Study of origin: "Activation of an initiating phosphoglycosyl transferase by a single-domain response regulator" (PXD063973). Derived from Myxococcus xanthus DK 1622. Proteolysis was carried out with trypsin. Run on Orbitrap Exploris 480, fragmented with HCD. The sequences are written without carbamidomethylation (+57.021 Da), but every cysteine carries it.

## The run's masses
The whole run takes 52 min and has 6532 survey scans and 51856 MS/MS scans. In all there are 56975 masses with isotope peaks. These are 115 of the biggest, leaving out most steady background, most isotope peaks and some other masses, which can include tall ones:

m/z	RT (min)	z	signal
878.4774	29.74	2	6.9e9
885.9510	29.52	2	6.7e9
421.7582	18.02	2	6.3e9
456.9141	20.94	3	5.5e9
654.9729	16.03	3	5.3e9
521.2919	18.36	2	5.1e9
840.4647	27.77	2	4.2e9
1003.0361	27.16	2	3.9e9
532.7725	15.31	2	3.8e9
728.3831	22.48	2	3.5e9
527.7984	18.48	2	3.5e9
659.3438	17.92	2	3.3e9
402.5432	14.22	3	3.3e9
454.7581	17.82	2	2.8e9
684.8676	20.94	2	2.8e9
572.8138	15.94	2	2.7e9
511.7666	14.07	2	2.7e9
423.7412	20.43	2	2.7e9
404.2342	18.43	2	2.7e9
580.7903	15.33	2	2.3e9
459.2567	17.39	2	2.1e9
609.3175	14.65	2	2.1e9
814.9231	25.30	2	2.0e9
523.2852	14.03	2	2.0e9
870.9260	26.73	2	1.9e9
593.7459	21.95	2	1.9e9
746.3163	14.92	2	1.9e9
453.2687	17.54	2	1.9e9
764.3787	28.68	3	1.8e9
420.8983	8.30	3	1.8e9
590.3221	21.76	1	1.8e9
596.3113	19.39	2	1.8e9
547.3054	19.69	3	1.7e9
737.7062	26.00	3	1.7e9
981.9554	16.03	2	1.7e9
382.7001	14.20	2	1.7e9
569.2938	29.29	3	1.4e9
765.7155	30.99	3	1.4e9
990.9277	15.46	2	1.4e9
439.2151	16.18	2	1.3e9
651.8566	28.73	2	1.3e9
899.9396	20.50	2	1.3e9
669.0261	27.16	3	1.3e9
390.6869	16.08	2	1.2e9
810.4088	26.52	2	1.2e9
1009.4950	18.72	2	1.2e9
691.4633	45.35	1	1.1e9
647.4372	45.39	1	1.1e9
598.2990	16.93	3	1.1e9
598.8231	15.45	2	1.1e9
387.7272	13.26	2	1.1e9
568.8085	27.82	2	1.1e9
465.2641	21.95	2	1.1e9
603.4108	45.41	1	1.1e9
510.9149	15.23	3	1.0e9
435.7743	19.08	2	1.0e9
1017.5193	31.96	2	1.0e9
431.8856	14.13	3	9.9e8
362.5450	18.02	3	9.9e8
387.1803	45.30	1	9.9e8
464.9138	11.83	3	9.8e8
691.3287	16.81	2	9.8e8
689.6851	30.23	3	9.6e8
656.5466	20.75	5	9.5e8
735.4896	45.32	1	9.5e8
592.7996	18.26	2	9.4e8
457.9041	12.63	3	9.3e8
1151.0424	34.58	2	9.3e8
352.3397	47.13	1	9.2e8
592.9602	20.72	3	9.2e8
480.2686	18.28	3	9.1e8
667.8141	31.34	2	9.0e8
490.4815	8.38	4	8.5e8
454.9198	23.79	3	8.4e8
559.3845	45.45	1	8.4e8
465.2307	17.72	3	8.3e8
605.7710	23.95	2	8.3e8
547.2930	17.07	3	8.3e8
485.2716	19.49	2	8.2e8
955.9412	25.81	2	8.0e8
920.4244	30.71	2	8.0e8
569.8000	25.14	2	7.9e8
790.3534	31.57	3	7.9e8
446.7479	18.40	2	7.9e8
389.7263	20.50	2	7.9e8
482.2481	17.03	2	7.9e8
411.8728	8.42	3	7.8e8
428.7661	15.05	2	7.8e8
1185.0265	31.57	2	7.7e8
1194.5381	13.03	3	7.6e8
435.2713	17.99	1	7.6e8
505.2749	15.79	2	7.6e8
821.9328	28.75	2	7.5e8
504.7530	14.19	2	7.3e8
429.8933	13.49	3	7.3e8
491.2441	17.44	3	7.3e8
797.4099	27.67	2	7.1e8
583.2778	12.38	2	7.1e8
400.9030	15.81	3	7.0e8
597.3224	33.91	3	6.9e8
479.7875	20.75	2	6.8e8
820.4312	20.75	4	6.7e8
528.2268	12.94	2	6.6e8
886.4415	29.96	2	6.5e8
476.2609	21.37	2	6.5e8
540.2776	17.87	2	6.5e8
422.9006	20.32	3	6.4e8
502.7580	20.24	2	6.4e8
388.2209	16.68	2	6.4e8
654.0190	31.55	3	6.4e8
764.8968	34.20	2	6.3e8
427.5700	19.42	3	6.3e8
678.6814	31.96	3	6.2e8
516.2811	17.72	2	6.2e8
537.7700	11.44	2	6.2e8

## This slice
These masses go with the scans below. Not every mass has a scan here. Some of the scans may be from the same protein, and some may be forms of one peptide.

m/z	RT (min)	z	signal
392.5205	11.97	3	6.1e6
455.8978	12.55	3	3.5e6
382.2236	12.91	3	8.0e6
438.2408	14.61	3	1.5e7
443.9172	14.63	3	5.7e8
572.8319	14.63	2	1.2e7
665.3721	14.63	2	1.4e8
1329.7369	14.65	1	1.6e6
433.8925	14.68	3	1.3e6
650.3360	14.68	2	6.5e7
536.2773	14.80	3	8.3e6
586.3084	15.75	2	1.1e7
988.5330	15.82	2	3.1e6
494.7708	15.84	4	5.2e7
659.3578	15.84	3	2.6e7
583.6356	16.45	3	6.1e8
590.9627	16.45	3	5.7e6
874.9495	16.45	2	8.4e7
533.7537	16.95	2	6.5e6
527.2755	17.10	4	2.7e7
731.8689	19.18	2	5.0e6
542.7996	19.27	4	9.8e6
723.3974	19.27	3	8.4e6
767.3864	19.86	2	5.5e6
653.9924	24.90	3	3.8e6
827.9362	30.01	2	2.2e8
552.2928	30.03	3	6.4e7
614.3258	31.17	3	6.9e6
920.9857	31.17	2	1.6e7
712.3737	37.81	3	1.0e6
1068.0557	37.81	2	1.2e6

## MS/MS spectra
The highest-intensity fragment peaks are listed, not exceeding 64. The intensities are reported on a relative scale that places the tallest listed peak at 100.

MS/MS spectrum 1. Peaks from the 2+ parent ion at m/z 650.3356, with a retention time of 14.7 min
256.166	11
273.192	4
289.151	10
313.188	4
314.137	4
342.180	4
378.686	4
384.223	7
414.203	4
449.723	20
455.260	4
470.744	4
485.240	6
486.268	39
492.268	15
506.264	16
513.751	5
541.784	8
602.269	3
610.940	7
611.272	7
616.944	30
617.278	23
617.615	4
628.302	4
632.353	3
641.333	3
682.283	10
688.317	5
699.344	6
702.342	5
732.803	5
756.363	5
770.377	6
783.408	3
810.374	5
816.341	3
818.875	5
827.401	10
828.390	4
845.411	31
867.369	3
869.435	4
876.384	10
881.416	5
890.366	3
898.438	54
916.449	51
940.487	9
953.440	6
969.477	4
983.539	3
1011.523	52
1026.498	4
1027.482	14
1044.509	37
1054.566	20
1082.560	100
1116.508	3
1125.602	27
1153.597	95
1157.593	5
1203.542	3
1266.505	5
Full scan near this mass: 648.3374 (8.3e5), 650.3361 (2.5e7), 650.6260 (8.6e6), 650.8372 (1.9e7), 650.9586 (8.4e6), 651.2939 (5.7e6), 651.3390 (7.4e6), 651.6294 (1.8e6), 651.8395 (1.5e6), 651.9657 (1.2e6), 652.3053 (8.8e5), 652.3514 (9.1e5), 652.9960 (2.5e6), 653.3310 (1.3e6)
Annotated peaks: [(256.166, "b3"), (289.151, "y3"), (313.188, "internal AIQ"), (384.223, "b4"), (414.203, "y8-H2O++"), (449.723, "b9++"), (455.260, "b5"), (506.264, "b10++"), (513.751, "y10-H2O++"), (541.784, "b11++"), (641.333, "precursor-H2O++"), (770.377, "y7-H2O"), (783.408, "b8"), (827.401, "y8-H2O"), (828.390, "y8-NH3"), (845.411, "y8"), (881.416, "b9-NH3"), (898.438, "b9"), (916.449, "y9"), (1011.523, "b10"), (1026.498, "y10-H2O"), (1027.482, "y10-NH3"), (1044.509, "y10"), (1054.566, "a11"), (1082.560, "b11"), (1125.602, "a12"), (1153.597, "b12"), (1157.593, "y11")]
Peptide: AAIQAGRDDLAAQ
ID confidence: near certain, 99%
From: PspA/IM30 family protein (MXAN_5703, Q1D0I2)

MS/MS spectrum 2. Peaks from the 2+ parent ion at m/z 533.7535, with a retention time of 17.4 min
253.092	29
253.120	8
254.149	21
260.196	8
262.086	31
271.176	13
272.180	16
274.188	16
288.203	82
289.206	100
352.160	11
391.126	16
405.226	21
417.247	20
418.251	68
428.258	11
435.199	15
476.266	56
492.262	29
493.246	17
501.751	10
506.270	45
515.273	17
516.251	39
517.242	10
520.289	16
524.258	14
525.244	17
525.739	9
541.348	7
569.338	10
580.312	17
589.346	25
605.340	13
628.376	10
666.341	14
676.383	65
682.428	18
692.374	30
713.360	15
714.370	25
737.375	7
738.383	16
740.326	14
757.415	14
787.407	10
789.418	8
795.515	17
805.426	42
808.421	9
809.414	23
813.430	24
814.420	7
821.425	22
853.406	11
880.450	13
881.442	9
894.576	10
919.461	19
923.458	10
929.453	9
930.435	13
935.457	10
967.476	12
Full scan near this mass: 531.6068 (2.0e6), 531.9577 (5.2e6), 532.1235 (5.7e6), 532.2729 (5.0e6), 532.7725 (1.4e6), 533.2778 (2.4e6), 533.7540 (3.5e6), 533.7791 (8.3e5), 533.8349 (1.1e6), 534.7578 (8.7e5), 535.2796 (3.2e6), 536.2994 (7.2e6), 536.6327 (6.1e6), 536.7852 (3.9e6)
Annotated peaks: [(262.086, "b2"), (274.188, "y2"), (391.126, "b3"), (405.226, "y3"), (476.266, "y4"), (525.244, "precursor-NH3++"), (589.346, "y5"), (676.383, "y6"), (787.407, "y7-H2O"), (805.426, "y7"), (919.461, "y8")]
Peptide: M[Oxidation]NESIAMVR
ID confidence: near certain, 99%
From: PspA/IM30 family protein (MXAN_5703, Q1D0I2)

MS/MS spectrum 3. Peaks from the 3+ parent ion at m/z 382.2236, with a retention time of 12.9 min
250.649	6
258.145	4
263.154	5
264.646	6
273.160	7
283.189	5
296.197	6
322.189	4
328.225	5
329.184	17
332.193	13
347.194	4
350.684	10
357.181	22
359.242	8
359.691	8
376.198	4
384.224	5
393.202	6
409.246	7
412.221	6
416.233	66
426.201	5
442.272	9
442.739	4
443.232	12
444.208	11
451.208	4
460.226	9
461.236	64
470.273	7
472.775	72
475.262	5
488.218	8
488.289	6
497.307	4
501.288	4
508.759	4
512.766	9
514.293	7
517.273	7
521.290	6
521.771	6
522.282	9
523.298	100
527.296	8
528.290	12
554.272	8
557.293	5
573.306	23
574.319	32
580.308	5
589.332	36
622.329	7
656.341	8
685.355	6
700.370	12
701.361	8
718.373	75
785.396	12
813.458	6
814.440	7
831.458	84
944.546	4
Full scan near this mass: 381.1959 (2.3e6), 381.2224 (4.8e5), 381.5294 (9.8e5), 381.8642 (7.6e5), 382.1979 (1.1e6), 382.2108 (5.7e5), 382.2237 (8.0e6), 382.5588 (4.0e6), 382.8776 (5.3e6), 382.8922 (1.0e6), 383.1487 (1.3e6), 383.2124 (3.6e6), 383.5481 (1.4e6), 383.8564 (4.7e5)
Annotated peaks: [(258.145, "internal EK"), (296.197, "b3-H2O"), (328.225, "internal TLL"), (332.193, "y3"), (350.684, "y6-H2O++"), (359.691, "y6++"), (416.233, "y7++"), (444.208, "y4-NH3"), (461.236, "y4"), (472.775, "y8++"), (514.293, "y9-H2O++"), (523.298, "y9++"), (589.332, "y5"), (700.370, "y6-H2O"), (718.373, "y6"), (831.458, "y7"), (944.546, "y8")]
Peptide: VTLLEKENAK
ID confidence: near certain, 99%
From: PspA/IM30 family protein (MXAN_5703, Q1D0I2)

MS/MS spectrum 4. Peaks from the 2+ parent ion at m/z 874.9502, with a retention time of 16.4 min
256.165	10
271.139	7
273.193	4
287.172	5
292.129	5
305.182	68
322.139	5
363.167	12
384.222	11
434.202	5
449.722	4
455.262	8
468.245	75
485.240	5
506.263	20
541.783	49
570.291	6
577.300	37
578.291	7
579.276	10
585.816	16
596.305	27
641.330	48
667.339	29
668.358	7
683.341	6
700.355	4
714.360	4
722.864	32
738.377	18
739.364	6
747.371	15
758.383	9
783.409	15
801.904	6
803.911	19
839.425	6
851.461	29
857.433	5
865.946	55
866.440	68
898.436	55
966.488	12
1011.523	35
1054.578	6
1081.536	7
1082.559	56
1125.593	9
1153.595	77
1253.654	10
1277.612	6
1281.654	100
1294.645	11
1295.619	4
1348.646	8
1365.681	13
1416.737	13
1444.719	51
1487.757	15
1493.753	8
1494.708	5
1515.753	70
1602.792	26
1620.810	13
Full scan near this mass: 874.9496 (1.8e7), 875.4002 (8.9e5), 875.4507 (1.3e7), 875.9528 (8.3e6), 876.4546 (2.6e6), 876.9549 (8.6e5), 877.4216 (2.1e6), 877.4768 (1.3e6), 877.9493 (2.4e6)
Relative to scan 1, this peptide measures about 449.23 Da heavier. Shared peaks include scan 1's b8, b9, b9++, b10, b10++, b11, b11++ and b12. Shifted by that mass: scan 1's y3 to 738.377 (y7 here), y8 to 1294.645 (y12 here), y9 to 1365.681 (y13 here).
Annotated peaks: [(256.165, "b3"), (271.139, "internal AAQ"), (287.172, "y3-H2O"), (292.129, "internal QY"), (305.182, "y3"), (322.139, "internal YAS"), (363.167, "internal AQY"), (384.222, "b4"), (434.202, "internal AAQY"), (449.722, "b9++"), (455.262, "b5"), (468.245, "y4"), (506.263, "b10++"), (541.783, "b11++"), (577.300, "b12++"), (578.291, "y5-H2O"), (579.276, "y5-NH3"), (596.305, "y5"), (641.330, "b13++"), (667.339, "y6"), (683.341, "y13++"), (722.864, "b14++"), (738.377, "y7"), (747.371, "y14++"), (758.383, "b15++"), (783.409, "b8"), (801.904, "b16++"), (803.911, "y15++"), (839.425, "y16++"), (851.461, "y8"), (865.946, "precursor-H2O++"), (866.440, "precursor-NH3++"), (898.436, "b9"), (966.488, "y9"), (1011.523, "b10"), (1082.559, "b11"), (1125.593, "a12"), (1153.595, "b12"), (1253.654, "a13"), (1277.612, "y12-NH3"), (1281.654, "b13"), (1294.645, "y12"), (1348.646, "y13-NH3"), (1365.681, "y13"), (1444.719, "b14"), (1487.757, "a15"), (1515.753, "b15"), (1602.792, "b16")]
Peptide: AAIQAGRDDLAAQYASK
ID confidence: near certain, 99%
From: PspA/IM30 family protein (MXAN_5703, Q1D0I2)

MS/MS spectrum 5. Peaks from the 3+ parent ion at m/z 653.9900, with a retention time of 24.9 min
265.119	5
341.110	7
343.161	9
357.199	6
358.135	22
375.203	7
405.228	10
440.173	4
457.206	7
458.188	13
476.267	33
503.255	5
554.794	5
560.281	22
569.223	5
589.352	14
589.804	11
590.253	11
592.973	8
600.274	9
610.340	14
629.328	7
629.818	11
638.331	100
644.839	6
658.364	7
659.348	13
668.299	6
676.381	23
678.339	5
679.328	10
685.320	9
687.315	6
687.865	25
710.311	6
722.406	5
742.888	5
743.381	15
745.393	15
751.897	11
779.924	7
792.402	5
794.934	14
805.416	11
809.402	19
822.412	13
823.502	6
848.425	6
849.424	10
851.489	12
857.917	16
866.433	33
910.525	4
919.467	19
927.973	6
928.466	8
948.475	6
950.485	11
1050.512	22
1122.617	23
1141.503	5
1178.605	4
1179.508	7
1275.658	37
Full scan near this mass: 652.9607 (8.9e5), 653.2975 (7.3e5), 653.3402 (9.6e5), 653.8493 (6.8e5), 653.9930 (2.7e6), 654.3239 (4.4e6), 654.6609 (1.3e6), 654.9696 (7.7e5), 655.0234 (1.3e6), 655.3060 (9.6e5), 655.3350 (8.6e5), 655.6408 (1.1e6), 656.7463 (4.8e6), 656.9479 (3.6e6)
Against scan 2, this peptide measures about 893.46 Da heavier. The peaks in common include that scan's y3, y4, y5, y6, y7 and y8.
Annotated peaks: [(343.161, "b3"), (358.135, "internal NDQ"), (405.228, "y3"), (440.173, "b4-H2O"), (457.206, "internal NDQV"), (458.188, "b4"), (476.267, "y4"), (569.223, "b5-NH3"), (589.352, "y5"), (589.804, "y10++"), (629.328, "y11-H2O++"), (629.818, "y11-NH3++"), (638.331, "y11++"), (658.364, "y6-H2O"), (659.348, "y6-NH3"), (676.381, "y6"), (685.320, "b6"), (687.315, "internal PKMNES"), (687.865, "y12++"), (742.888, "y13-H2O++"), (743.381, "y13-NH3++"), (751.897, "y13++"), (805.416, "y7"), (809.402, "y14++"), (857.917, "y15-NH3++"), (866.433, "y15++"), (919.467, "y8"), (1050.512, "y9"), (1178.605, "y10"), (1275.658, "y11")]
Peptide: DLNDQVPKMNESIAMVR
ID confidence: near certain, 99%
From: PspA/IM30 family protein (MXAN_5703, Q1D0I2)

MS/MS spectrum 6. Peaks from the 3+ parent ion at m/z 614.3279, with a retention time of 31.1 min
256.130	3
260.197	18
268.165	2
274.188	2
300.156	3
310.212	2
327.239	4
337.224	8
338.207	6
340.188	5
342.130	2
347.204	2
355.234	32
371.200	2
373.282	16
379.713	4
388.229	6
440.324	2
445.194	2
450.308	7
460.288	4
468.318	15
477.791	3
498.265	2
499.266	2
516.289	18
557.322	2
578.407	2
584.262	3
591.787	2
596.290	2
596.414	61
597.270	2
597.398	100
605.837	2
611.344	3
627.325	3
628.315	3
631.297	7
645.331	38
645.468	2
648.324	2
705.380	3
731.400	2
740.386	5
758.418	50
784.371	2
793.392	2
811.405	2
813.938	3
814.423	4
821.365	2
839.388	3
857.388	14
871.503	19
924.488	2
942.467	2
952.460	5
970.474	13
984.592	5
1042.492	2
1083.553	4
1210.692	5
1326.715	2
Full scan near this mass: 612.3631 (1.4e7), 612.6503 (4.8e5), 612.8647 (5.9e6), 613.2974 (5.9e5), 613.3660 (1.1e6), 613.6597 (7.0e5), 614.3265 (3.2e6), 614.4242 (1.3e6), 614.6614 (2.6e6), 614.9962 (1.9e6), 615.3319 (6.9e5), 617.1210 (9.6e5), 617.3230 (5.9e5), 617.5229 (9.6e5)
Annotated peaks: [(256.130, "b3-H2O"), (274.188, "y2"), (340.188, "internal PEL"), (342.130, "internal EDP"), (371.200, "y3-NH3"), (379.713, "y6++"), (388.229, "y3"), (445.194, "internal SIED"), (498.265, "b5-H2O"), (499.266, "y4-NH3"), (516.289, "y4"), (557.322, "y9++"), (605.837, "y10++"), (627.325, "y5-H2O"), (628.315, "y5-NH3"), (631.297, "b6"), (645.331, "y5"), (758.418, "y6"), (839.388, "b8-H2O"), (857.388, "b8"), (871.503, "y7"), (952.460, "b9-H2O"), (970.474, "b9"), (984.592, "y8"), (1083.553, "b10"), (1210.692, "y10")]
Peptide: VSSIEDPELILEQNVR
ID confidence: near certain, 99%
From: PspA/IM30 family protein (MXAN_5703, Q1D0I2)

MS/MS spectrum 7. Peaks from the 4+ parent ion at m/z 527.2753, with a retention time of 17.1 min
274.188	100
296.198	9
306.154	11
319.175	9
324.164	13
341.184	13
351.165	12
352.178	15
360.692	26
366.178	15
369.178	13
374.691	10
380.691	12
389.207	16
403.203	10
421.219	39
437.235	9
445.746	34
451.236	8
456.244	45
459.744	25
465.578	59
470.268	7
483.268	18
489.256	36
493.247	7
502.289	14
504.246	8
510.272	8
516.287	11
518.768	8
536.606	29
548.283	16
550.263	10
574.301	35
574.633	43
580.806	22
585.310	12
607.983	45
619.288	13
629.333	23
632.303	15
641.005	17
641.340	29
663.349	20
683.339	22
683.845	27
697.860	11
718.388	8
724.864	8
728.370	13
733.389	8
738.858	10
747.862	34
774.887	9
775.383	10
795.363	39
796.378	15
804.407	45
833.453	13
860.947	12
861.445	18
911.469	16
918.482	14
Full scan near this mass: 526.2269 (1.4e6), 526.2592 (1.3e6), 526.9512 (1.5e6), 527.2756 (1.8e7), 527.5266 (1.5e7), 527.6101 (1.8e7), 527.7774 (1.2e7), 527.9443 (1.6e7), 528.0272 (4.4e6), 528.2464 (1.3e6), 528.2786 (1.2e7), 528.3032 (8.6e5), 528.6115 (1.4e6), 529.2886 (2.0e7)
Annotated peaks: [(274.188, "y2"), (369.178, "b4-NH3"), (504.246, "y4"), (536.606, "y13+++"), (548.283, "b10-NH3++"), (574.301, "y14+++"), (574.633, "y14+++ 13C"), (607.983, "y15+++"), (619.288, "y10++"), (632.303, "y5"), (641.005, "y16+++"), (641.340, "y16+++ 13C"), (683.339, "y11++"), (683.845, "y11++ 13C"), (738.858, "y12-H2O++"), (747.862, "y12++"), (795.363, "y6"), (804.407, "y13++"), (860.947, "y14++"), (861.445, "y14++ 13C"), (911.469, "y15++")]
Peptide: ANVTLLEKENAKYQDDVR
ID confidence: near certain, 99%
From: PspA/IM30 family protein (MXAN_5703, Q1D0I2)

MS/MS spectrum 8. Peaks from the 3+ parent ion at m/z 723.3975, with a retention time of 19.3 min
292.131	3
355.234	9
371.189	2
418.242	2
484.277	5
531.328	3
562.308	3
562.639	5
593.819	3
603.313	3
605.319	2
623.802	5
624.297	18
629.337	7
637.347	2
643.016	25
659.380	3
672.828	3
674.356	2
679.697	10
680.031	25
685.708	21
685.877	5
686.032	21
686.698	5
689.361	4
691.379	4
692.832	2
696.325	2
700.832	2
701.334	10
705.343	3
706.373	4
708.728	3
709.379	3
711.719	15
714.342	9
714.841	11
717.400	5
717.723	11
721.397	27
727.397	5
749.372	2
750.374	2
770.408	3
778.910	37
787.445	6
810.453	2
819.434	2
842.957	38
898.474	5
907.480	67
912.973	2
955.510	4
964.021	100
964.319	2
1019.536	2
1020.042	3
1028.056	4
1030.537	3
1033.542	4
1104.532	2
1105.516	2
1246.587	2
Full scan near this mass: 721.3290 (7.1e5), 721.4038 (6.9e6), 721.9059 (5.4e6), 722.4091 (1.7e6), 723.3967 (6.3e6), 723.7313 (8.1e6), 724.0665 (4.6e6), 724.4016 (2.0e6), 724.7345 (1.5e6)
Annotated peaks: [(355.234, "b3"), (418.242, "y4"), (484.277, "b4"), (531.328, "y5"), (593.819, "y10++"), (605.319, "y16+++"), (629.337, "y11++"), (643.016, "y17+++"), (659.380, "y6"), (685.708, "y18+++"), (685.877, "y12++"), (691.379, "b12++"), (709.379, "b6-H2O"), (717.400, "precursor-H2O+++"), (717.723, "precursor-NH3+++"), (721.397, "y13++"), (727.397, "b6"), (770.408, "y7-NH3"), (778.910, "y14++"), (787.445, "y7"), (819.434, "b14++"), (842.957, "y15++"), (898.474, "y8-H2O"), (907.480, "y16++"), (955.510, "y17-NH3++"), (964.021, "y17++"), (1019.536, "y18-NH3++"), (1020.042, "y18-NH3++ 13C"), (1028.056, "y18++"), (1030.537, "y9")]
Peptide: LQIEKDALARNEQQLATAR
ID confidence: near certain, 99%
From: PspA/IM30 family protein (MXAN_5703, Q1D0I2)

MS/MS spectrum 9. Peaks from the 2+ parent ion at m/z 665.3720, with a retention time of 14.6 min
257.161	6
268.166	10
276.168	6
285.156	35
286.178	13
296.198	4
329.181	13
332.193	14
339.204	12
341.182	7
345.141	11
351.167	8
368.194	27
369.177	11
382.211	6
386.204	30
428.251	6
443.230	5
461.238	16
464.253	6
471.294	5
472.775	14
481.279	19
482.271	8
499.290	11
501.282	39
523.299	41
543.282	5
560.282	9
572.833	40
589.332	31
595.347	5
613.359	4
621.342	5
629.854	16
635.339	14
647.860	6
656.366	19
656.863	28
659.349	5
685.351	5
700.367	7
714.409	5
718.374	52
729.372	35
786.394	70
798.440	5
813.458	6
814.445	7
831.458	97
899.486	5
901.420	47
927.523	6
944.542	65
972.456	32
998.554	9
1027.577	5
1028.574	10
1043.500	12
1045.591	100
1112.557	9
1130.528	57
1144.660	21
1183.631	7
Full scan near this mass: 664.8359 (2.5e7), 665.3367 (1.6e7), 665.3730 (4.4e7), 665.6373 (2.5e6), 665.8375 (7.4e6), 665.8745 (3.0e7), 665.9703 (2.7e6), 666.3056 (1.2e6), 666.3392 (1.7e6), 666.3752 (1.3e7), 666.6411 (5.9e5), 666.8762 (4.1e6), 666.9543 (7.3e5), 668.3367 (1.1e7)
Against scan 3, this peptide measures about 185.08 Da heavier. The peaks in common include scan 3's y3, y4, y5, y6, y7, y8, y8++ and y9++.
Annotated peaks: [(257.161, "a3"), (285.156, "b3"), (332.193, "y3"), (368.194, "b4-H2O"), (369.177, "b4-NH3"), (386.204, "b4"), (428.251, "internal NVTL"), (443.230, "y4-H2O"), (461.238, "y4"), (471.294, "a5"), (472.775, "y8++"), (481.279, "b5-H2O"), (499.290, "b5"), (523.299, "y9++"), (572.833, "y10++"), (589.332, "y5"), (595.347, "b6-NH3"), (621.342, "y11-NH3++"), (629.854, "y11++"), (656.366, "precursor-H2O++"), (656.863, "precursor-NH3++"), (700.367, "y6-H2O"), (718.374, "y6"), (831.458, "y7"), (927.523, "y8-NH3"), (944.542, "y8"), (998.554, "b9"), (1027.577, "y9-H2O"), (1045.591, "y9"), (1144.660, "y10"), (1183.631, "b11")]
Peptide: ANVTLLEKENAK
ID confidence: near certain, 99%
From: PspA/IM30 family protein (MXAN_5703, Q1D0I2)

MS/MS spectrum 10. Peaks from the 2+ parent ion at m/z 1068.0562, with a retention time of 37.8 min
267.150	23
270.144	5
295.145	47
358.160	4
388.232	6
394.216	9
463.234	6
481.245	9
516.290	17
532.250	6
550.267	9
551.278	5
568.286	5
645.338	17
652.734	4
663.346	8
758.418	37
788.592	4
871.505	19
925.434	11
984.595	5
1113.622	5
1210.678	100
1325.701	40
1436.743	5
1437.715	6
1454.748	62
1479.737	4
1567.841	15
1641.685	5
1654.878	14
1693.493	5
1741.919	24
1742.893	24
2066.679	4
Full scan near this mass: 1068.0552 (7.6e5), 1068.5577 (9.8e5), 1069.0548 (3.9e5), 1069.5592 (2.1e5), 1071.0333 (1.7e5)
Against scan 6, the neutral mass is about 294.14 Da heavier. Shared peaks include that scan's y3, y4, y5, y6, y7, y8 and y10. Shifted by that mass: scan 6's b6 to 925.434 (b8 here).
Annotated peaks: [(267.150, "a2"), (295.145, "b2"), (358.160, "internal IED"), (388.232, "y3"), (394.216, "b3"), (463.234, "b4-H2O"), (481.245, "b4"), (516.290, "y4"), (550.267, "b5-H2O"), (568.286, "b5"), (645.338, "y5"), (663.346, "y11++"), (758.418, "y6"), (871.505, "y7"), (925.434, "b8"), (984.595, "y8"), (1113.622, "y9"), (1210.678, "y10"), (1325.701, "y11"), (1436.743, "y12-H2O"), (1437.715, "y12-NH3"), (1454.748, "y12"), (1567.841, "y13"), (1654.878, "y14"), (1741.919, "y15")]
Peptide: FFVSSIEDPELILEQNVR
ID confidence: near certain, 99%
From: PspA/IM30 family protein (MXAN_5703, Q1D0I2)

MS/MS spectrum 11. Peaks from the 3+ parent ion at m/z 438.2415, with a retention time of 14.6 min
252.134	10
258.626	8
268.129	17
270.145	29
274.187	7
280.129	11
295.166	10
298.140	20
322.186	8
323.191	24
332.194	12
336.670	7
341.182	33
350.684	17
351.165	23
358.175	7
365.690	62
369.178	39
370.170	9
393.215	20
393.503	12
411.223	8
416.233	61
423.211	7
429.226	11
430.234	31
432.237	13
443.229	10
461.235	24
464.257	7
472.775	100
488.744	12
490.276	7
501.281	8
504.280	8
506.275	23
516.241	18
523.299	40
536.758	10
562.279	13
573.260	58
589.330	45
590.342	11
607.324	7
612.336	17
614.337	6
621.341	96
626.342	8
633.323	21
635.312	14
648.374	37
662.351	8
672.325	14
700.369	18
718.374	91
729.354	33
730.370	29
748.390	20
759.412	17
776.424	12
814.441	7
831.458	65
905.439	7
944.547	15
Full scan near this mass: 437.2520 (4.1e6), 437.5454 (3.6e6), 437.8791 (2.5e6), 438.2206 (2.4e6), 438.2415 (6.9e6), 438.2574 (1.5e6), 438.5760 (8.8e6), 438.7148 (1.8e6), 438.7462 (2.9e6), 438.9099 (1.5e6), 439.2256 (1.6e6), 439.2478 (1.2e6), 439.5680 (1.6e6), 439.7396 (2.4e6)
Compared with scan 9, the neutral mass is about 17.03 Da lighter. Recurring here: scan 9's y3, y4, y5, y6, y7, y8, y8++ and y9++. Shifted by that mass, divided by the ion's charge: that scan's b3 to 268.129, b4 to 369.178, y11++ to 621.341.
Annotated peaks: [(268.129, "b3"), (280.129, "internal N[Ammonia-loss]VT-H2O"), (295.166, "y5++"), (298.140, "internal N[Ammonia-loss]VT"), (332.194, "y3"), (341.182, "a4"), (350.684, "y6-H2O++"), (351.165, "b4-H2O"), (369.178, "b4"), (411.223, "internal N[Ammonia-loss]VTL"), (416.233, "y7++"), (432.237, "precursor-H2O+++"), (443.229, "y4-H2O"), (461.235, "y4"), (472.775, "y8++"), (523.299, "y9++"), (589.330, "y5"), (612.336, "y11-H2O++"), (621.341, "y11++"), (700.369, "y6-H2O"), (718.374, "y6"), (831.458, "y7"), (944.547, "y8")]
Peptide: AN[Ammonia-loss]VTLLEKENAK
ID confidence: likely, 75%
From: PspA/IM30 family protein (MXAN_5703, Q1D0I2), if the peptide is right

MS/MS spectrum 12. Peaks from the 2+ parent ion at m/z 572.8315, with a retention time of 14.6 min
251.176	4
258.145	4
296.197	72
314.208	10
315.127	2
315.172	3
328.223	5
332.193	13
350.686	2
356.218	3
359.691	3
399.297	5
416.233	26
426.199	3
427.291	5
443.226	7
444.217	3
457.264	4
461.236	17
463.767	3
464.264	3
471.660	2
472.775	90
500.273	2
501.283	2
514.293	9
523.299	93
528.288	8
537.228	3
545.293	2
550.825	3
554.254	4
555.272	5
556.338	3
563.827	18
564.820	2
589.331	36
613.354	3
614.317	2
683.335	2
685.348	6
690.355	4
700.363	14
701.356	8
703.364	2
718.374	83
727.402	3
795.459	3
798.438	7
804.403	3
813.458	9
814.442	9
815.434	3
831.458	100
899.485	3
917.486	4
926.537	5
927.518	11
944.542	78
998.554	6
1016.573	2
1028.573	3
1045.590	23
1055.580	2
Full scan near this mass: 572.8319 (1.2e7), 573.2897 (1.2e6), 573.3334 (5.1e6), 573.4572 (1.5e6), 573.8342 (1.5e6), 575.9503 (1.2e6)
The same neutral mass as scan 3, at another charge, but 2 min later. Recurring here: that scan's y5, y6, y6++, y7, y7++, y8, y8++ and y9++.
Annotated peaks: [(258.145, "internal EK"), (296.197, "b3-H2O"), (314.208, "b3"), (328.223, "internal TLL"), (332.193, "y3"), (350.686, "y6-H2O++"), (356.218, "internal LLE"), (359.691, "y6++"), (399.297, "a4"), (416.233, "y7++"), (427.291, "b4"), (443.226, "y4-H2O"), (457.264, "internal TLLE"), (461.236, "y4"), (463.767, "y8-H2O++"), (464.264, "b8++"), (472.775, "y8++"), (500.273, "internal LEKE"), (514.293, "y9-H2O++"), (523.299, "y9++"), (556.338, "b5"), (563.827, "precursor-H2O++"), (589.331, "y5"), (700.363, "y6-H2O"), (718.374, "y6"), (795.459, "b7-H2O"), (831.458, "y7"), (926.537, "y8-H2O"), (927.518, "b8"), (944.542, "y8"), (998.554, "b9"), (1045.590, "y9")]
Peptide: VTLLEKENAK
ID confidence: near certain, 99%
From: PspA/IM30 family protein (MXAN_5703, Q1D0I2)

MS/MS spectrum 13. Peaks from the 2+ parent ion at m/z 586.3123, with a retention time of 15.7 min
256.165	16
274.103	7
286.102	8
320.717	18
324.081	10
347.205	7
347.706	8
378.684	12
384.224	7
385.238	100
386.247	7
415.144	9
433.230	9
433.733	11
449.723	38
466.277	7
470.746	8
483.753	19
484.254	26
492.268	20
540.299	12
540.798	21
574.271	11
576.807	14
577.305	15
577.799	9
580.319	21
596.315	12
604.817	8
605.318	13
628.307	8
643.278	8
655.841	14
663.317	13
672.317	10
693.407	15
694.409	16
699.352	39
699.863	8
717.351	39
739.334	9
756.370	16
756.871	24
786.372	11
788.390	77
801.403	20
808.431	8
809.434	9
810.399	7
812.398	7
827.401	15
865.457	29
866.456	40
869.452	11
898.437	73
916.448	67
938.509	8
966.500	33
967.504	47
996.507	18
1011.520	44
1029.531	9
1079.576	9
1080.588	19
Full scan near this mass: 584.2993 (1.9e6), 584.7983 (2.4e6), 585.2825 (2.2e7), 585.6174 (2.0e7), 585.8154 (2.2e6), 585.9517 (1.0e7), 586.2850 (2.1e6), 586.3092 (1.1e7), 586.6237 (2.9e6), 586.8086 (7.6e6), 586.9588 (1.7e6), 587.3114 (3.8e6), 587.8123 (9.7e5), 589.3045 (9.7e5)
Compared with scan 1, the neutral mass is about 128.05 Da lighter. Recurring here: scan 1's b3, b4, b9, b9++ and b10. Moved by the same mass: that scan's y8 to 717.351 (y7 here), y9 to 788.390 (y8 here), y10 to 916.448 (y9 here), y11 to 1029.531 (y10 here).
Annotated peaks: [(256.165, "b3"), (384.224, "b4"), (449.723, "b9++"), (577.305, "precursor-H2O++"), (717.351, "y7"), (788.390, "y8"), (898.437, "b9"), (916.448, "y9"), (1011.520, "b10"), (1029.531, "y10")]
Peptide: AAIQAGRDDLAA
ID confidence: very likely, 90%
From: PspA/IM30 family protein (MXAN_5703, Q1D0I2)

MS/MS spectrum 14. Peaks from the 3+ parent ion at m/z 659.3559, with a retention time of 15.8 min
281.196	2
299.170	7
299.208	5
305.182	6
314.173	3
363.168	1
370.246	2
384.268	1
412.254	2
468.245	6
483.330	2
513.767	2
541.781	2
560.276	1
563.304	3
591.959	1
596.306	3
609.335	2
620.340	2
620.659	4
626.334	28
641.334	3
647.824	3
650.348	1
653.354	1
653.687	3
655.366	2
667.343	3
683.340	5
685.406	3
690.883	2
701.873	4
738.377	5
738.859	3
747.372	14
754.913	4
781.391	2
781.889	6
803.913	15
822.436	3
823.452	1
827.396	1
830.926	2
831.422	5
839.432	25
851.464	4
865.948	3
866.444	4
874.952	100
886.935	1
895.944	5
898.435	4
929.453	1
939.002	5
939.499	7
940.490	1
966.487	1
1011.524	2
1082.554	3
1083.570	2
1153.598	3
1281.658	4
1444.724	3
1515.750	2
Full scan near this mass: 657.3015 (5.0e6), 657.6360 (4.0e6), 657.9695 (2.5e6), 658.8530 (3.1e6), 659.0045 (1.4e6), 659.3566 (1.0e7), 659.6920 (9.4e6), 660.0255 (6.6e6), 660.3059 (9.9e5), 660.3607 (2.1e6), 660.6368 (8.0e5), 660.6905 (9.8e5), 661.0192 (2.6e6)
Compared with scan 4, the neutral mass is about 227.16 Da heavier. Shared peaks include that scan's y6, y7, y8, y9, y13++, y14++, y15++ and y16++. Moved by the same mass, divided by the ion's charge: that scan's b3 to 483.330 (b5 here), b9++ to 563.304 (b11++ here), b11++ to 655.366 (b13++ here), b12++ to 690.883 (b14++ here), b13++ to 754.913 (b15++ here).
Annotated peaks: [(281.196, "b3-H2O"), (299.208, "b3"), (305.182, "y3"), (363.168, "internal AQY"), (370.246, "b4"), (468.245, "y4"), (483.330, "b5"), (563.304, "b11++"), (596.306, "y5"), (626.334, "y18+++"), (647.824, "y12++"), (653.354, "precursor-H2O+++"), (653.687, "precursor-NH3+++"), (655.366, "b13++"), (667.343, "y6"), (683.340, "y13++"), (690.883, "b14++"), (738.377, "y7"), (738.859, "y14-NH3++"), (747.372, "y14++"), (754.913, "b15++"), (803.913, "y15++"), (830.926, "y16-NH3++"), (839.432, "y16++"), (851.464, "y8"), (865.948, "y17-H2O++"), (866.444, "y17-NH3++"), (874.952, "y17++"), (939.002, "y18++"), (939.499, "y18++ 13C"), (966.487, "y9")]
Peptide: VKAAIQAGRDDLAAQYASK
ID confidence: near certain, 99%
From: PspA/IM30 family protein (MXAN_5703, Q1D0I2)

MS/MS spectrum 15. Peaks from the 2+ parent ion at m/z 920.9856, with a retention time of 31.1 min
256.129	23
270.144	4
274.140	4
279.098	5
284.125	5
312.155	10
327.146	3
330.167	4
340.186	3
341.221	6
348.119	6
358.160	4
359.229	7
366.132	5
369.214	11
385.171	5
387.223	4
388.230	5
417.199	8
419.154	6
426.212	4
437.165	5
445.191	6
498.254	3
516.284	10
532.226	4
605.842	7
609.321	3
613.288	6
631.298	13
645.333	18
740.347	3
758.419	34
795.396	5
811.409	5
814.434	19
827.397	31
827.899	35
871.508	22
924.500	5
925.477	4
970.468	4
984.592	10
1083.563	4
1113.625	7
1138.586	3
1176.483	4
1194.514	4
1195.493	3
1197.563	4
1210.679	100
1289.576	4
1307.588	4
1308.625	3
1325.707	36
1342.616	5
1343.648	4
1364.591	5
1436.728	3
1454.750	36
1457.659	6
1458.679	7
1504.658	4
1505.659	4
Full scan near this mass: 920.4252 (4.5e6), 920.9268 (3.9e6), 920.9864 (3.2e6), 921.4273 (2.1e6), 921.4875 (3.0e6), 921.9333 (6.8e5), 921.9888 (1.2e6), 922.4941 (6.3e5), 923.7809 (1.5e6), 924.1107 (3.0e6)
The same neutral mass as scan 6, at another charge and at about the same time. Shared peaks include that scan's y3, y4, y5, y6, y7, y8, y10 and y10++.
Annotated peaks: [(256.129, "b3-H2O"), (274.140, "b3"), (312.155, "internal SIE-H2O"), (330.167, "internal SIE"), (340.186, "internal PEL"), (358.160, "internal IED"), (359.229, "a4"), (369.214, "b4-H2O"), (387.223, "b4"), (388.230, "y3"), (417.199, "internal SSIE"), (445.191, "internal SIED"), (498.254, "b5-H2O"), (516.284, "y4"), (605.842, "y10++"), (613.288, "b6-H2O"), (631.298, "b6"), (645.333, "y5"), (758.419, "y6"), (871.508, "y7"), (970.468, "b9"), (984.592, "y8"), (1083.563, "b10"), (1113.625, "y9"), (1210.679, "y10"), (1325.707, "b12"), (1436.728, "b13-NH3"), (1454.750, "y12")]
Peptide: VSSIEDPELILEQNVR
ID confidence: near certain, 99%
From: PspA/IM30 family protein (MXAN_5703, Q1D0I2)

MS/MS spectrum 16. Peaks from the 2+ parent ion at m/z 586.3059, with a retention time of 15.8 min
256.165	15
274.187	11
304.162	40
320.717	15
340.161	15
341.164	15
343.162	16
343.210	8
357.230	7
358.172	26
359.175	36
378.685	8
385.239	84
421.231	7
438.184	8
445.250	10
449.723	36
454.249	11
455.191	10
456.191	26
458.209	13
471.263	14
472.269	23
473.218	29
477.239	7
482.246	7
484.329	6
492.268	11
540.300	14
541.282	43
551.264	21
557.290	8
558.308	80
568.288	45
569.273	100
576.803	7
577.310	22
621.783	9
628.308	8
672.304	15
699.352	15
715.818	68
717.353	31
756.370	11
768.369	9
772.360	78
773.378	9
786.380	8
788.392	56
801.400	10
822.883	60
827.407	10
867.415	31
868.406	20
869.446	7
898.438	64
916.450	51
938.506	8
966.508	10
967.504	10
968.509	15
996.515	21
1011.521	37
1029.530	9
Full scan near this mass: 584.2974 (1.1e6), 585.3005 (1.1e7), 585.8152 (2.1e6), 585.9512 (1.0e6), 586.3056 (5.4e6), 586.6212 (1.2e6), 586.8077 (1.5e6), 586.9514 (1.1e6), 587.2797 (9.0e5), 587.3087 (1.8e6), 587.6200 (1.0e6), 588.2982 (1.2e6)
Same precursor as scan 13 and at about the same time. The peaks in common include that scan's b3, b9, b9++, b10, y7, y8, y9 and y10.
Annotated peaks: [(256.165, "b3"), (449.723, "b9++"), (717.353, "y7"), (788.392, "y8"), (898.438, "b9"), (916.450, "y9"), (1011.521, "b10"), (1029.530, "y10")]
Peptide: AAIQAGRDDLAA
ID confidence: near certain, 99%
From: PspA/IM30 family protein (MXAN_5703, Q1D0I2)

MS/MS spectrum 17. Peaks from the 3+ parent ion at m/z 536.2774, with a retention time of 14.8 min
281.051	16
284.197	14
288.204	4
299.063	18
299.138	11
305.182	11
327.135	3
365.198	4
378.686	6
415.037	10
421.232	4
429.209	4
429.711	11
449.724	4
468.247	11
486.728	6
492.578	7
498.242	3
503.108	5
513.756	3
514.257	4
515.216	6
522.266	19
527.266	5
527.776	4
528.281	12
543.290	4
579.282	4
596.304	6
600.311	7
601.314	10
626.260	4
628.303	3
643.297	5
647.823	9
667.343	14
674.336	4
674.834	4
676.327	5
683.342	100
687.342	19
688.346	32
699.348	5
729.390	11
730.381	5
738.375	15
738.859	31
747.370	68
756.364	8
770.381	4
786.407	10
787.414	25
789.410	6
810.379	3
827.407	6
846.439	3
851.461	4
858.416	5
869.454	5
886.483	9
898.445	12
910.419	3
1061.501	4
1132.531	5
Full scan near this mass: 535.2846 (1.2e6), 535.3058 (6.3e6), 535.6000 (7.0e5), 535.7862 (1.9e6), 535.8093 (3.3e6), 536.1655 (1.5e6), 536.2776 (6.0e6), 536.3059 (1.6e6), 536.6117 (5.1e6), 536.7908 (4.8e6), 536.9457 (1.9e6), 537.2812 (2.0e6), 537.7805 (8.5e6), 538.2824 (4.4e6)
Relative to scan 4, the neutral mass is about 142.08 Da lighter. Shared peaks include that scan's y3, y4, y5, y6, y7, y8, y13++ and y14++. Shifted by that mass, divided by the ion's charge: that scan's b9 to 756.364 (b7 here), b9++ to 378.686 (b7++ here), b10 to 869.454 (b8 here), b15++ to 687.342 (b13++ here).
Annotated peaks: [(305.182, "y3"), (378.686, "b7++"), (468.247, "y4"), (579.282, "y5-NH3"), (596.304, "y5"), (647.823, "y12++"), (667.343, "y6"), (674.336, "y13-H2O++"), (674.834, "y13-NH3++"), (683.342, "y13++"), (687.342, "b13++"), (738.375, "y7"), (738.859, "y14-NH3++"), (747.370, "y14++"), (756.364, "b7"), (851.461, "y8"), (869.454, "b8")]
Peptide: IQAGRDDLAAQYASK
ID confidence: near certain, 99%
From: PspA/IM30 family protein (MXAN_5703, Q1D0I2)

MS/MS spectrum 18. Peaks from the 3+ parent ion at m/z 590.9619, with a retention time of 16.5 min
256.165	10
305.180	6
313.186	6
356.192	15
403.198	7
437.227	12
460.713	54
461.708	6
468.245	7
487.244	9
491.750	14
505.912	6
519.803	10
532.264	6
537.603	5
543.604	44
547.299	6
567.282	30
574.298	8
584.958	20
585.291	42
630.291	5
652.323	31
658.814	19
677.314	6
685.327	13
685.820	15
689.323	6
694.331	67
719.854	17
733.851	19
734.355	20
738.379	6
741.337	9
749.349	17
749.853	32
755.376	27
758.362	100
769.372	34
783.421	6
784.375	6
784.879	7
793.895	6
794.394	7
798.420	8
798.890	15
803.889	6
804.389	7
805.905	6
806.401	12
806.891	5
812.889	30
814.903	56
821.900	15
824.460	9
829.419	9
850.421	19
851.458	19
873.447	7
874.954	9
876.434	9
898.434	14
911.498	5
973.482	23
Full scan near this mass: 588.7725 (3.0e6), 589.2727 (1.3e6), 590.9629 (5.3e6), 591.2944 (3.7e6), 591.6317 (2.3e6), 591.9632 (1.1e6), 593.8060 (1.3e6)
Against scan 4, this peptide measures about 21.98 Da heavier. Shared peaks include scan 4's b3, y3, y4, y7 and y8. Shifted by that mass, divided by the ion's charge: scan 4's b9++ to 460.713, b13++ to 652.323, b14++ to 733.851, b15++ to 769.372, b16++ to 812.889.
Annotated peaks: [(256.165, "b3"), (305.180, "y3"), (313.186, "internal AIQ"), (403.198, "b8++"), (460.713, "b9++"), (468.245, "y4"), (505.912, "y14+++"), (543.604, "y15+++"), (567.282, "y16+++"), (584.958, "precursor-H2O+++"), (585.291, "precursor-NH3+++"), (652.323, "b13++"), (658.814, "y12++"), (685.327, "y13-H2O++"), (685.820, "y13-NH3++"), (694.331, "y13++"), (733.851, "b14++"), (734.355, "b14++ 13C"), (738.379, "y7"), (749.349, "y14-H2O++"), (749.853, "y14-NH3++"), (758.362, "y14++"), (769.372, "b15++"), (803.889, "b16-H2O++"), (804.389, "b16-H2O++ 13C"), (805.905, "y15-H2O++"), (812.889, "b16++"), (814.903, "y15++"), (850.421, "y16++"), (851.458, "y8")]
Peptide: AAIQAGRDDLAAQYASK, carrying a sodium ion in place of a proton (+21.982 Da) at an undetermined site
ID confidence: very likely, 90%
From: PspA/IM30 family protein (MXAN_5703, Q1D0I2)

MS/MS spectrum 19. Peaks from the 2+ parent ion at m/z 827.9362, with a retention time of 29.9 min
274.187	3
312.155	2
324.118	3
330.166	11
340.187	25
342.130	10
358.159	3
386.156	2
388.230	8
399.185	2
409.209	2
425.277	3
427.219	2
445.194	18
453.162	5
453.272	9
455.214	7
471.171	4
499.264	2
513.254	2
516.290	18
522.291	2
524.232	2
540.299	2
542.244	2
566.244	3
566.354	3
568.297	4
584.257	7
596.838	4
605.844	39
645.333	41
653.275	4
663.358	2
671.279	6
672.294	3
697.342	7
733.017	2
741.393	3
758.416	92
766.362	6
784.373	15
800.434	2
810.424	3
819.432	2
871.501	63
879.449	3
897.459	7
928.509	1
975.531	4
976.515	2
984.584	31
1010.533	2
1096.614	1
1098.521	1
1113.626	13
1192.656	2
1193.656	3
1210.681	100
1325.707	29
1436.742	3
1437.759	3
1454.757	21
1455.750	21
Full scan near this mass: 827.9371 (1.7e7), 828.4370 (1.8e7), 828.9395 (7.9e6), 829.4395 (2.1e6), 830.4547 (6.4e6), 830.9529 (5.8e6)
Against scan 15, this peptide measures about 186.10 Da lighter. The peaks in common include that scan's y5, y6, y7, y8, y9, y10, y10++ and y12. Shifted by that mass: scan 15's b6 to 445.194 (b4 here), b9 to 784.373 (b7 here), b10 to 897.459 (b8 here).
Annotated peaks: [(274.187, "y2"), (312.155, "b3-H2O"), (324.118, "internal EDP-H2O"), (330.166, "b3"), (340.187, "internal PEL"), (342.130, "internal EDP"), (358.159, "internal IED"), (388.230, "y3"), (445.194, "b4"), (453.272, "internal PELI"), (455.214, "internal IEDP"), (471.171, "internal EDPE"), (499.264, "y4-NH3"), (516.290, "y4"), (524.232, "b5-H2O"), (542.244, "b5"), (566.354, "internal PELIL"), (596.838, "y10-H2O++"), (605.844, "y10++"), (645.333, "y5"), (653.275, "b6-H2O"), (663.358, "y11++"), (741.393, "y6-NH3"), (758.416, "y6"), (766.362, "b7-H2O"), (784.373, "b7"), (819.432, "precursor-NH3++"), (871.501, "y7"), (879.449, "b8-H2O"), (897.459, "b8"), (984.584, "y8"), (1010.533, "b9"), (1113.626, "y9"), (1193.656, "y10-NH3"), (1210.681, "y10"), (1325.707, "y11"), (1436.742, "y12-H2O"), (1454.757, "y12"), (1455.750, "y12 13C")]
Peptide: SIEDPELILEQNVR
ID confidence: near certain, 99%
From: PspA/IM30 family protein (MXAN_5703, Q1D0I2)

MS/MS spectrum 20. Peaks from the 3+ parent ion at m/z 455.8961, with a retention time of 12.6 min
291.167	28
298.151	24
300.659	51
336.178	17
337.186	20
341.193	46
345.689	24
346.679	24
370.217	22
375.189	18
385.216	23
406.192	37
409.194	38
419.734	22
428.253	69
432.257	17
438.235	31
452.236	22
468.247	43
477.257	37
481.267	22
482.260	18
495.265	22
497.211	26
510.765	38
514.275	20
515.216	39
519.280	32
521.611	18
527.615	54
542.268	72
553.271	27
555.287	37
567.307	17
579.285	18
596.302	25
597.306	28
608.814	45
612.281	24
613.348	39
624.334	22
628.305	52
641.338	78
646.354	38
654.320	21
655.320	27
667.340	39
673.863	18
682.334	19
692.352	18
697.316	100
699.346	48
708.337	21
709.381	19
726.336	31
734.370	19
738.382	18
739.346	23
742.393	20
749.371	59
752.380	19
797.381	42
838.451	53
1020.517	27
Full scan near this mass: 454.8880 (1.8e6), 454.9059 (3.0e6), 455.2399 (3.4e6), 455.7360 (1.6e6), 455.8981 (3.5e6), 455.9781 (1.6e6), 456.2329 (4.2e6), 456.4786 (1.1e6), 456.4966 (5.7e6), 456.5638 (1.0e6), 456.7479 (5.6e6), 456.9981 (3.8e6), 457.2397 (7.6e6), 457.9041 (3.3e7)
Compared with scan 17, this peptide measures about 241.14 Da lighter. The peaks in common include scan 17's y4, y5, y6 and y7. Shifted by that mass: that scan's b7 to 515.216 (b5 here), b8 to 628.305 (b6 here).
Annotated peaks: [(468.247, "y4"), (497.211, "b5-H2O"), (515.216, "b5"), (579.285, "y5-NH3"), (596.302, "y5"), (628.305, "b6"), (667.340, "y6"), (699.346, "b7"), (738.382, "y7"), (752.380, "b8-H2O")]
Peptide: AGRDDLAAQYASK
ID confidence: very likely, 90%
From: PspA/IM30 family protein (MXAN_5703, Q1D0I2)

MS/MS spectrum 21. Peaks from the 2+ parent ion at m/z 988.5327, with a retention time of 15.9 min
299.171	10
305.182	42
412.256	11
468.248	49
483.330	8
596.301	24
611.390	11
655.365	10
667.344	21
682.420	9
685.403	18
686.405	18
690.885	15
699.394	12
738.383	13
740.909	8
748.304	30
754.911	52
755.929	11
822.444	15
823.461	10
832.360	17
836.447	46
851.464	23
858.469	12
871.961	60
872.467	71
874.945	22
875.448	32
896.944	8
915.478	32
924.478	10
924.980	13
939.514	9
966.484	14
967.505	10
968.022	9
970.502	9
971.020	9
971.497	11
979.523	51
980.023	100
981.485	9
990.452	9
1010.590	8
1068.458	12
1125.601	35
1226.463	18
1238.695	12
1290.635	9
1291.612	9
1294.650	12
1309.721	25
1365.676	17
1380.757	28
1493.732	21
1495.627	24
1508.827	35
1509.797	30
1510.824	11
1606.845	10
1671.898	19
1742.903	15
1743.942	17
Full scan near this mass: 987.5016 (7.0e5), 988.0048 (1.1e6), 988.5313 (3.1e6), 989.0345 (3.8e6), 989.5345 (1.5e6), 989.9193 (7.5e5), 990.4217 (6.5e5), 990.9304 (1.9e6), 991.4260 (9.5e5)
Same neutral mass as scan 14, in a different charge state and at about the same time. Recurring here: scan 14's y3, y4, y5, y6, y7, y8, y9 and y17++.
Annotated peaks: [(305.182, "y3"), (468.248, "y4"), (483.330, "b5"), (596.301, "y5"), (611.390, "b6"), (655.365, "b13++"), (667.344, "y6"), (682.420, "b7"), (690.885, "b14++"), (738.383, "y7"), (754.911, "b15++"), (836.447, "b16++"), (851.464, "y8"), (871.961, "b17++"), (872.467, "b17++ 13C"), (874.945, "y17++"), (875.448, "y17++ 13C"), (915.478, "b18++"), (966.484, "y9"), (979.523, "precursor-H2O++"), (980.023, "precursor-NH3++"), (1010.590, "b10"), (1125.601, "b11"), (1238.695, "b12"), (1294.650, "y12"), (1309.721, "b13"), (1365.676, "y13"), (1380.757, "b14"), (1493.732, "y14"), (1508.827, "b15"), (1606.845, "y15"), (1671.898, "b16"), (1742.903, "b17")]
Peptide: VKAAIQAGRDDLAAQYASK
ID confidence: near certain, 99%
From: PspA/IM30 family protein (MXAN_5703, Q1D0I2)

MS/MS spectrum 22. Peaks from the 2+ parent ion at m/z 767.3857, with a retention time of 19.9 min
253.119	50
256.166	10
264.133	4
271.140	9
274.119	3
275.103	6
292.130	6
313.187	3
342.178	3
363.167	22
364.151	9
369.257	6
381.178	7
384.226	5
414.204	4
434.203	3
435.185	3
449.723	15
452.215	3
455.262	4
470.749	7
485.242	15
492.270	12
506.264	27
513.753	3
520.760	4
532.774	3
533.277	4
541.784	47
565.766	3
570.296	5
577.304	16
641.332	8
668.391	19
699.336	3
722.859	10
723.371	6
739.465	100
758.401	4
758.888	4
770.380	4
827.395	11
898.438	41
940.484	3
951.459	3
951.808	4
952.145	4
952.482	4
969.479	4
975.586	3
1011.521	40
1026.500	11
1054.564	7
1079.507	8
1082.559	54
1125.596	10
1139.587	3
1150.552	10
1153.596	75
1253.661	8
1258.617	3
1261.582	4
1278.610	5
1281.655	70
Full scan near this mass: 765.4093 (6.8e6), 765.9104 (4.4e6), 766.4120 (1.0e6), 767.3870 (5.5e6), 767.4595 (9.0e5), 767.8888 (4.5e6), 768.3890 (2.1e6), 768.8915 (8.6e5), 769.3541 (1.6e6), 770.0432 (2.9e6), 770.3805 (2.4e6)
Relative to scan 4, the neutral mass is about 215.13 Da lighter. Shared peaks include that scan's b10++, b11, b11++, b12, b12++, b13, b13++ and b14++. Moved by the same mass: that scan's y4 to 253.119 (y2 here), y5 to 381.178 (y3 here), y6 to 452.215 (y4 here), y12 to 1079.507 (y10 here), y13 to 1150.552 (y11 here).
Annotated peaks: [(253.119, "y2"), (256.166, "b3"), (264.133, "internal QY-CO"), (271.140, "internal AAQ"), (292.130, "internal QY"), (313.187, "internal AIQ"), (363.167, "y3-H2O"), (364.151, "y3-NH3"), (381.178, "y3"), (384.226, "b4"), (434.203, "y4-H2O"), (435.185, "y4-NH3"), (449.723, "b9++"), (452.215, "y4"), (455.262, "b5"), (506.264, "b10++"), (532.774, "b11-H2O++"), (541.784, "b11++"), (577.304, "b12++"), (641.332, "b13++"), (668.391, "b7"), (722.859, "b14++"), (898.438, "b9"), (1011.521, "b10"), (1054.564, "a11"), (1079.507, "y10"), (1082.559, "b11"), (1125.596, "a12"), (1150.552, "y11"), (1153.596, "b12"), (1253.661, "a13"), (1261.582, "y12-NH3"), (1278.610, "y12"), (1281.655, "b13")]
Peptide: AAIQAGRDDLAAQYA
ID confidence: near certain, 99%
From: PspA/IM30 family protein (MXAN_5703, Q1D0I2)

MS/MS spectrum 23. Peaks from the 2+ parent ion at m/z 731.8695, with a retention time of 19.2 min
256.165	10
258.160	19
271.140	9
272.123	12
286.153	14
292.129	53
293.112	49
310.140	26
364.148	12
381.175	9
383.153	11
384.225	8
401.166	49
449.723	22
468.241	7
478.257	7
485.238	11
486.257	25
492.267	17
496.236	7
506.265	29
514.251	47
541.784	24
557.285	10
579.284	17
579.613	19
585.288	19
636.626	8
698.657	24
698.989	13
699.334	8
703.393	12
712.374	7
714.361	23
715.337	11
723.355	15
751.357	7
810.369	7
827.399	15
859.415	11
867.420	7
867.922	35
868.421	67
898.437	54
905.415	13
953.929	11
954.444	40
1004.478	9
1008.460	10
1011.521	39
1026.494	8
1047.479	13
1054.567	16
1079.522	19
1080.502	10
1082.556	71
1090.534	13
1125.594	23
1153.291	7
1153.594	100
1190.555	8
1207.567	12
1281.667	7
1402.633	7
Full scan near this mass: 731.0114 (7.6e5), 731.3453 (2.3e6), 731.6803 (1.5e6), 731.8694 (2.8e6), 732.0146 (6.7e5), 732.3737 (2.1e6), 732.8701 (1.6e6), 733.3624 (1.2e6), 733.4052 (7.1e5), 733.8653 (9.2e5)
Relative to scan 22, the neutral mass is about 71.03 Da lighter. Shared peaks include that scan's b9, b9++, b10, b10++, b11, b11++, b12 and b13. Moved by the same mass: scan 22's y3 to 310.140 (y2 here), y4 to 381.175 (y3 here), y11 to 1079.522 (y10 here), y12 to 1207.567 (y11 here).
Annotated peaks: [(256.165, "b3"), (271.140, "internal AAQ"), (292.129, "y2-H2O"), (293.112, "y2-NH3"), (310.140, "y2"), (364.148, "y3-NH3"), (381.175, "y3"), (384.225, "b4"), (449.723, "b9++"), (506.265, "b10++"), (541.784, "b11++"), (723.355, "precursor-NH3++"), (898.437, "b9"), (1011.521, "b10"), (1054.567, "a11"), (1079.522, "y10"), (1082.556, "b11"), (1125.594, "a12"), (1153.594, "b12"), (1190.555, "y11-NH3"), (1207.567, "y11"), (1281.667, "b13")]
Peptide: AAIQAGRDDLAAQY
ID confidence: near certain, 99%
From: PspA/IM30 family protein (MXAN_5703, Q1D0I2)

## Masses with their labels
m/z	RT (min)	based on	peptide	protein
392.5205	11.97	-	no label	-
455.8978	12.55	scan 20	AGRDDLAAQYASK	PspA/IM30 family protein (Q1D0I2)
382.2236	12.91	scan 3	VTLLEKENAK	PspA/IM30 family protein (Q1D0I2)
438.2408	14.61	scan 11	AN[Ammonia-loss]VTLLEKENAK (uncertain)	PspA/IM30 family protein (Q1D0I2), if the peptide is right
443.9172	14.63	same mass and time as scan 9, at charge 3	ANVTLLEKENAK	PspA/IM30 family protein (Q1D0I2)
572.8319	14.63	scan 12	VTLLEKENAK	PspA/IM30 family protein (Q1D0I2)
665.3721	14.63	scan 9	ANVTLLEKENAK	PspA/IM30 family protein (Q1D0I2)
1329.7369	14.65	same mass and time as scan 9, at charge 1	ANVTLLEKENAK	PspA/IM30 family protein (Q1D0I2)
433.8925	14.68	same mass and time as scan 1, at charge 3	AAIQAGRDDLAAQ	PspA/IM30 family protein (Q1D0I2)
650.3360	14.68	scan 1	AAIQAGRDDLAAQ	PspA/IM30 family protein (Q1D0I2)
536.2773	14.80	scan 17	IQAGRDDLAAQYASK	PspA/IM30 family protein (Q1D0I2)
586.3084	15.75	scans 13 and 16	AAIQAGRDDLAA	PspA/IM30 family protein (Q1D0I2)
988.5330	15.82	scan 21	VKAAIQAGRDDLAAQYASK	PspA/IM30 family protein (Q1D0I2)
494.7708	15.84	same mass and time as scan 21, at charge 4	VKAAIQAGRDDLAAQYASK	PspA/IM30 family protein (Q1D0I2)
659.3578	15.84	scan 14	VKAAIQAGRDDLAAQYASK	PspA/IM30 family protein (Q1D0I2)
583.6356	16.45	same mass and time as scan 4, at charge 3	AAIQAGRDDLAAQYASK	PspA/IM30 family protein (Q1D0I2)
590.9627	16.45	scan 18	AAIQAGRDDLAAQYASK with a sodium ion in place of a proton (+21.982 Da); the site is not settled	PspA/IM30 family protein (Q1D0I2)
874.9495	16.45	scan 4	AAIQAGRDDLAAQYASK	PspA/IM30 family protein (Q1D0I2)
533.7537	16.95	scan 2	M[Oxidation]NESIAMVR	PspA/IM30 family protein (Q1D0I2)
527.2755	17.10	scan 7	ANVTLLEKENAKYQDDVR	PspA/IM30 family protein (Q1D0I2)
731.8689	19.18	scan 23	AAIQAGRDDLAAQY	PspA/IM30 family protein (Q1D0I2)
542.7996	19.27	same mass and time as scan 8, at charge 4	LQIEKDALARNEQQLATAR	PspA/IM30 family protein (Q1D0I2)
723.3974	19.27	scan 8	LQIEKDALARNEQQLATAR	PspA/IM30 family protein (Q1D0I2)
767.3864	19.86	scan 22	AAIQAGRDDLAAQYA	PspA/IM30 family protein (Q1D0I2)
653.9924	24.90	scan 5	DLNDQVPKMNESIAMVR	PspA/IM30 family protein (Q1D0I2)
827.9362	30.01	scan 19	SIEDPELILEQNVR	PspA/IM30 family protein (Q1D0I2)
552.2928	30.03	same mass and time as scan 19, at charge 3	SIEDPELILEQNVR	PspA/IM30 family protein (Q1D0I2)
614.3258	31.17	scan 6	VSSIEDPELILEQNVR	PspA/IM30 family protein (Q1D0I2)
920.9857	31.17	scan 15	VSSIEDPELILEQNVR	PspA/IM30 family protein (Q1D0I2)
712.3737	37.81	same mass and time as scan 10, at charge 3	FFVSSIEDPELILEQNVR	PspA/IM30 family protein (Q1D0I2)
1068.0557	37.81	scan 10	FFVSSIEDPELILEQNVR	PspA/IM30 family protein (Q1D0I2)

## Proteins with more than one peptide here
- Scans 1, 2, 3, 4, 5, 6, 7, 8, 9, 10, 12, 13, 14, 15, 16, 17, 18, 19, 20, 21, 22 and 23: 17 peptides of PspA/IM30 family protein (MXAN_5703, Q1D0I2). These scans cover residues 15-67 and 73-110 of its 245 residues. Scan 11 may belong here too.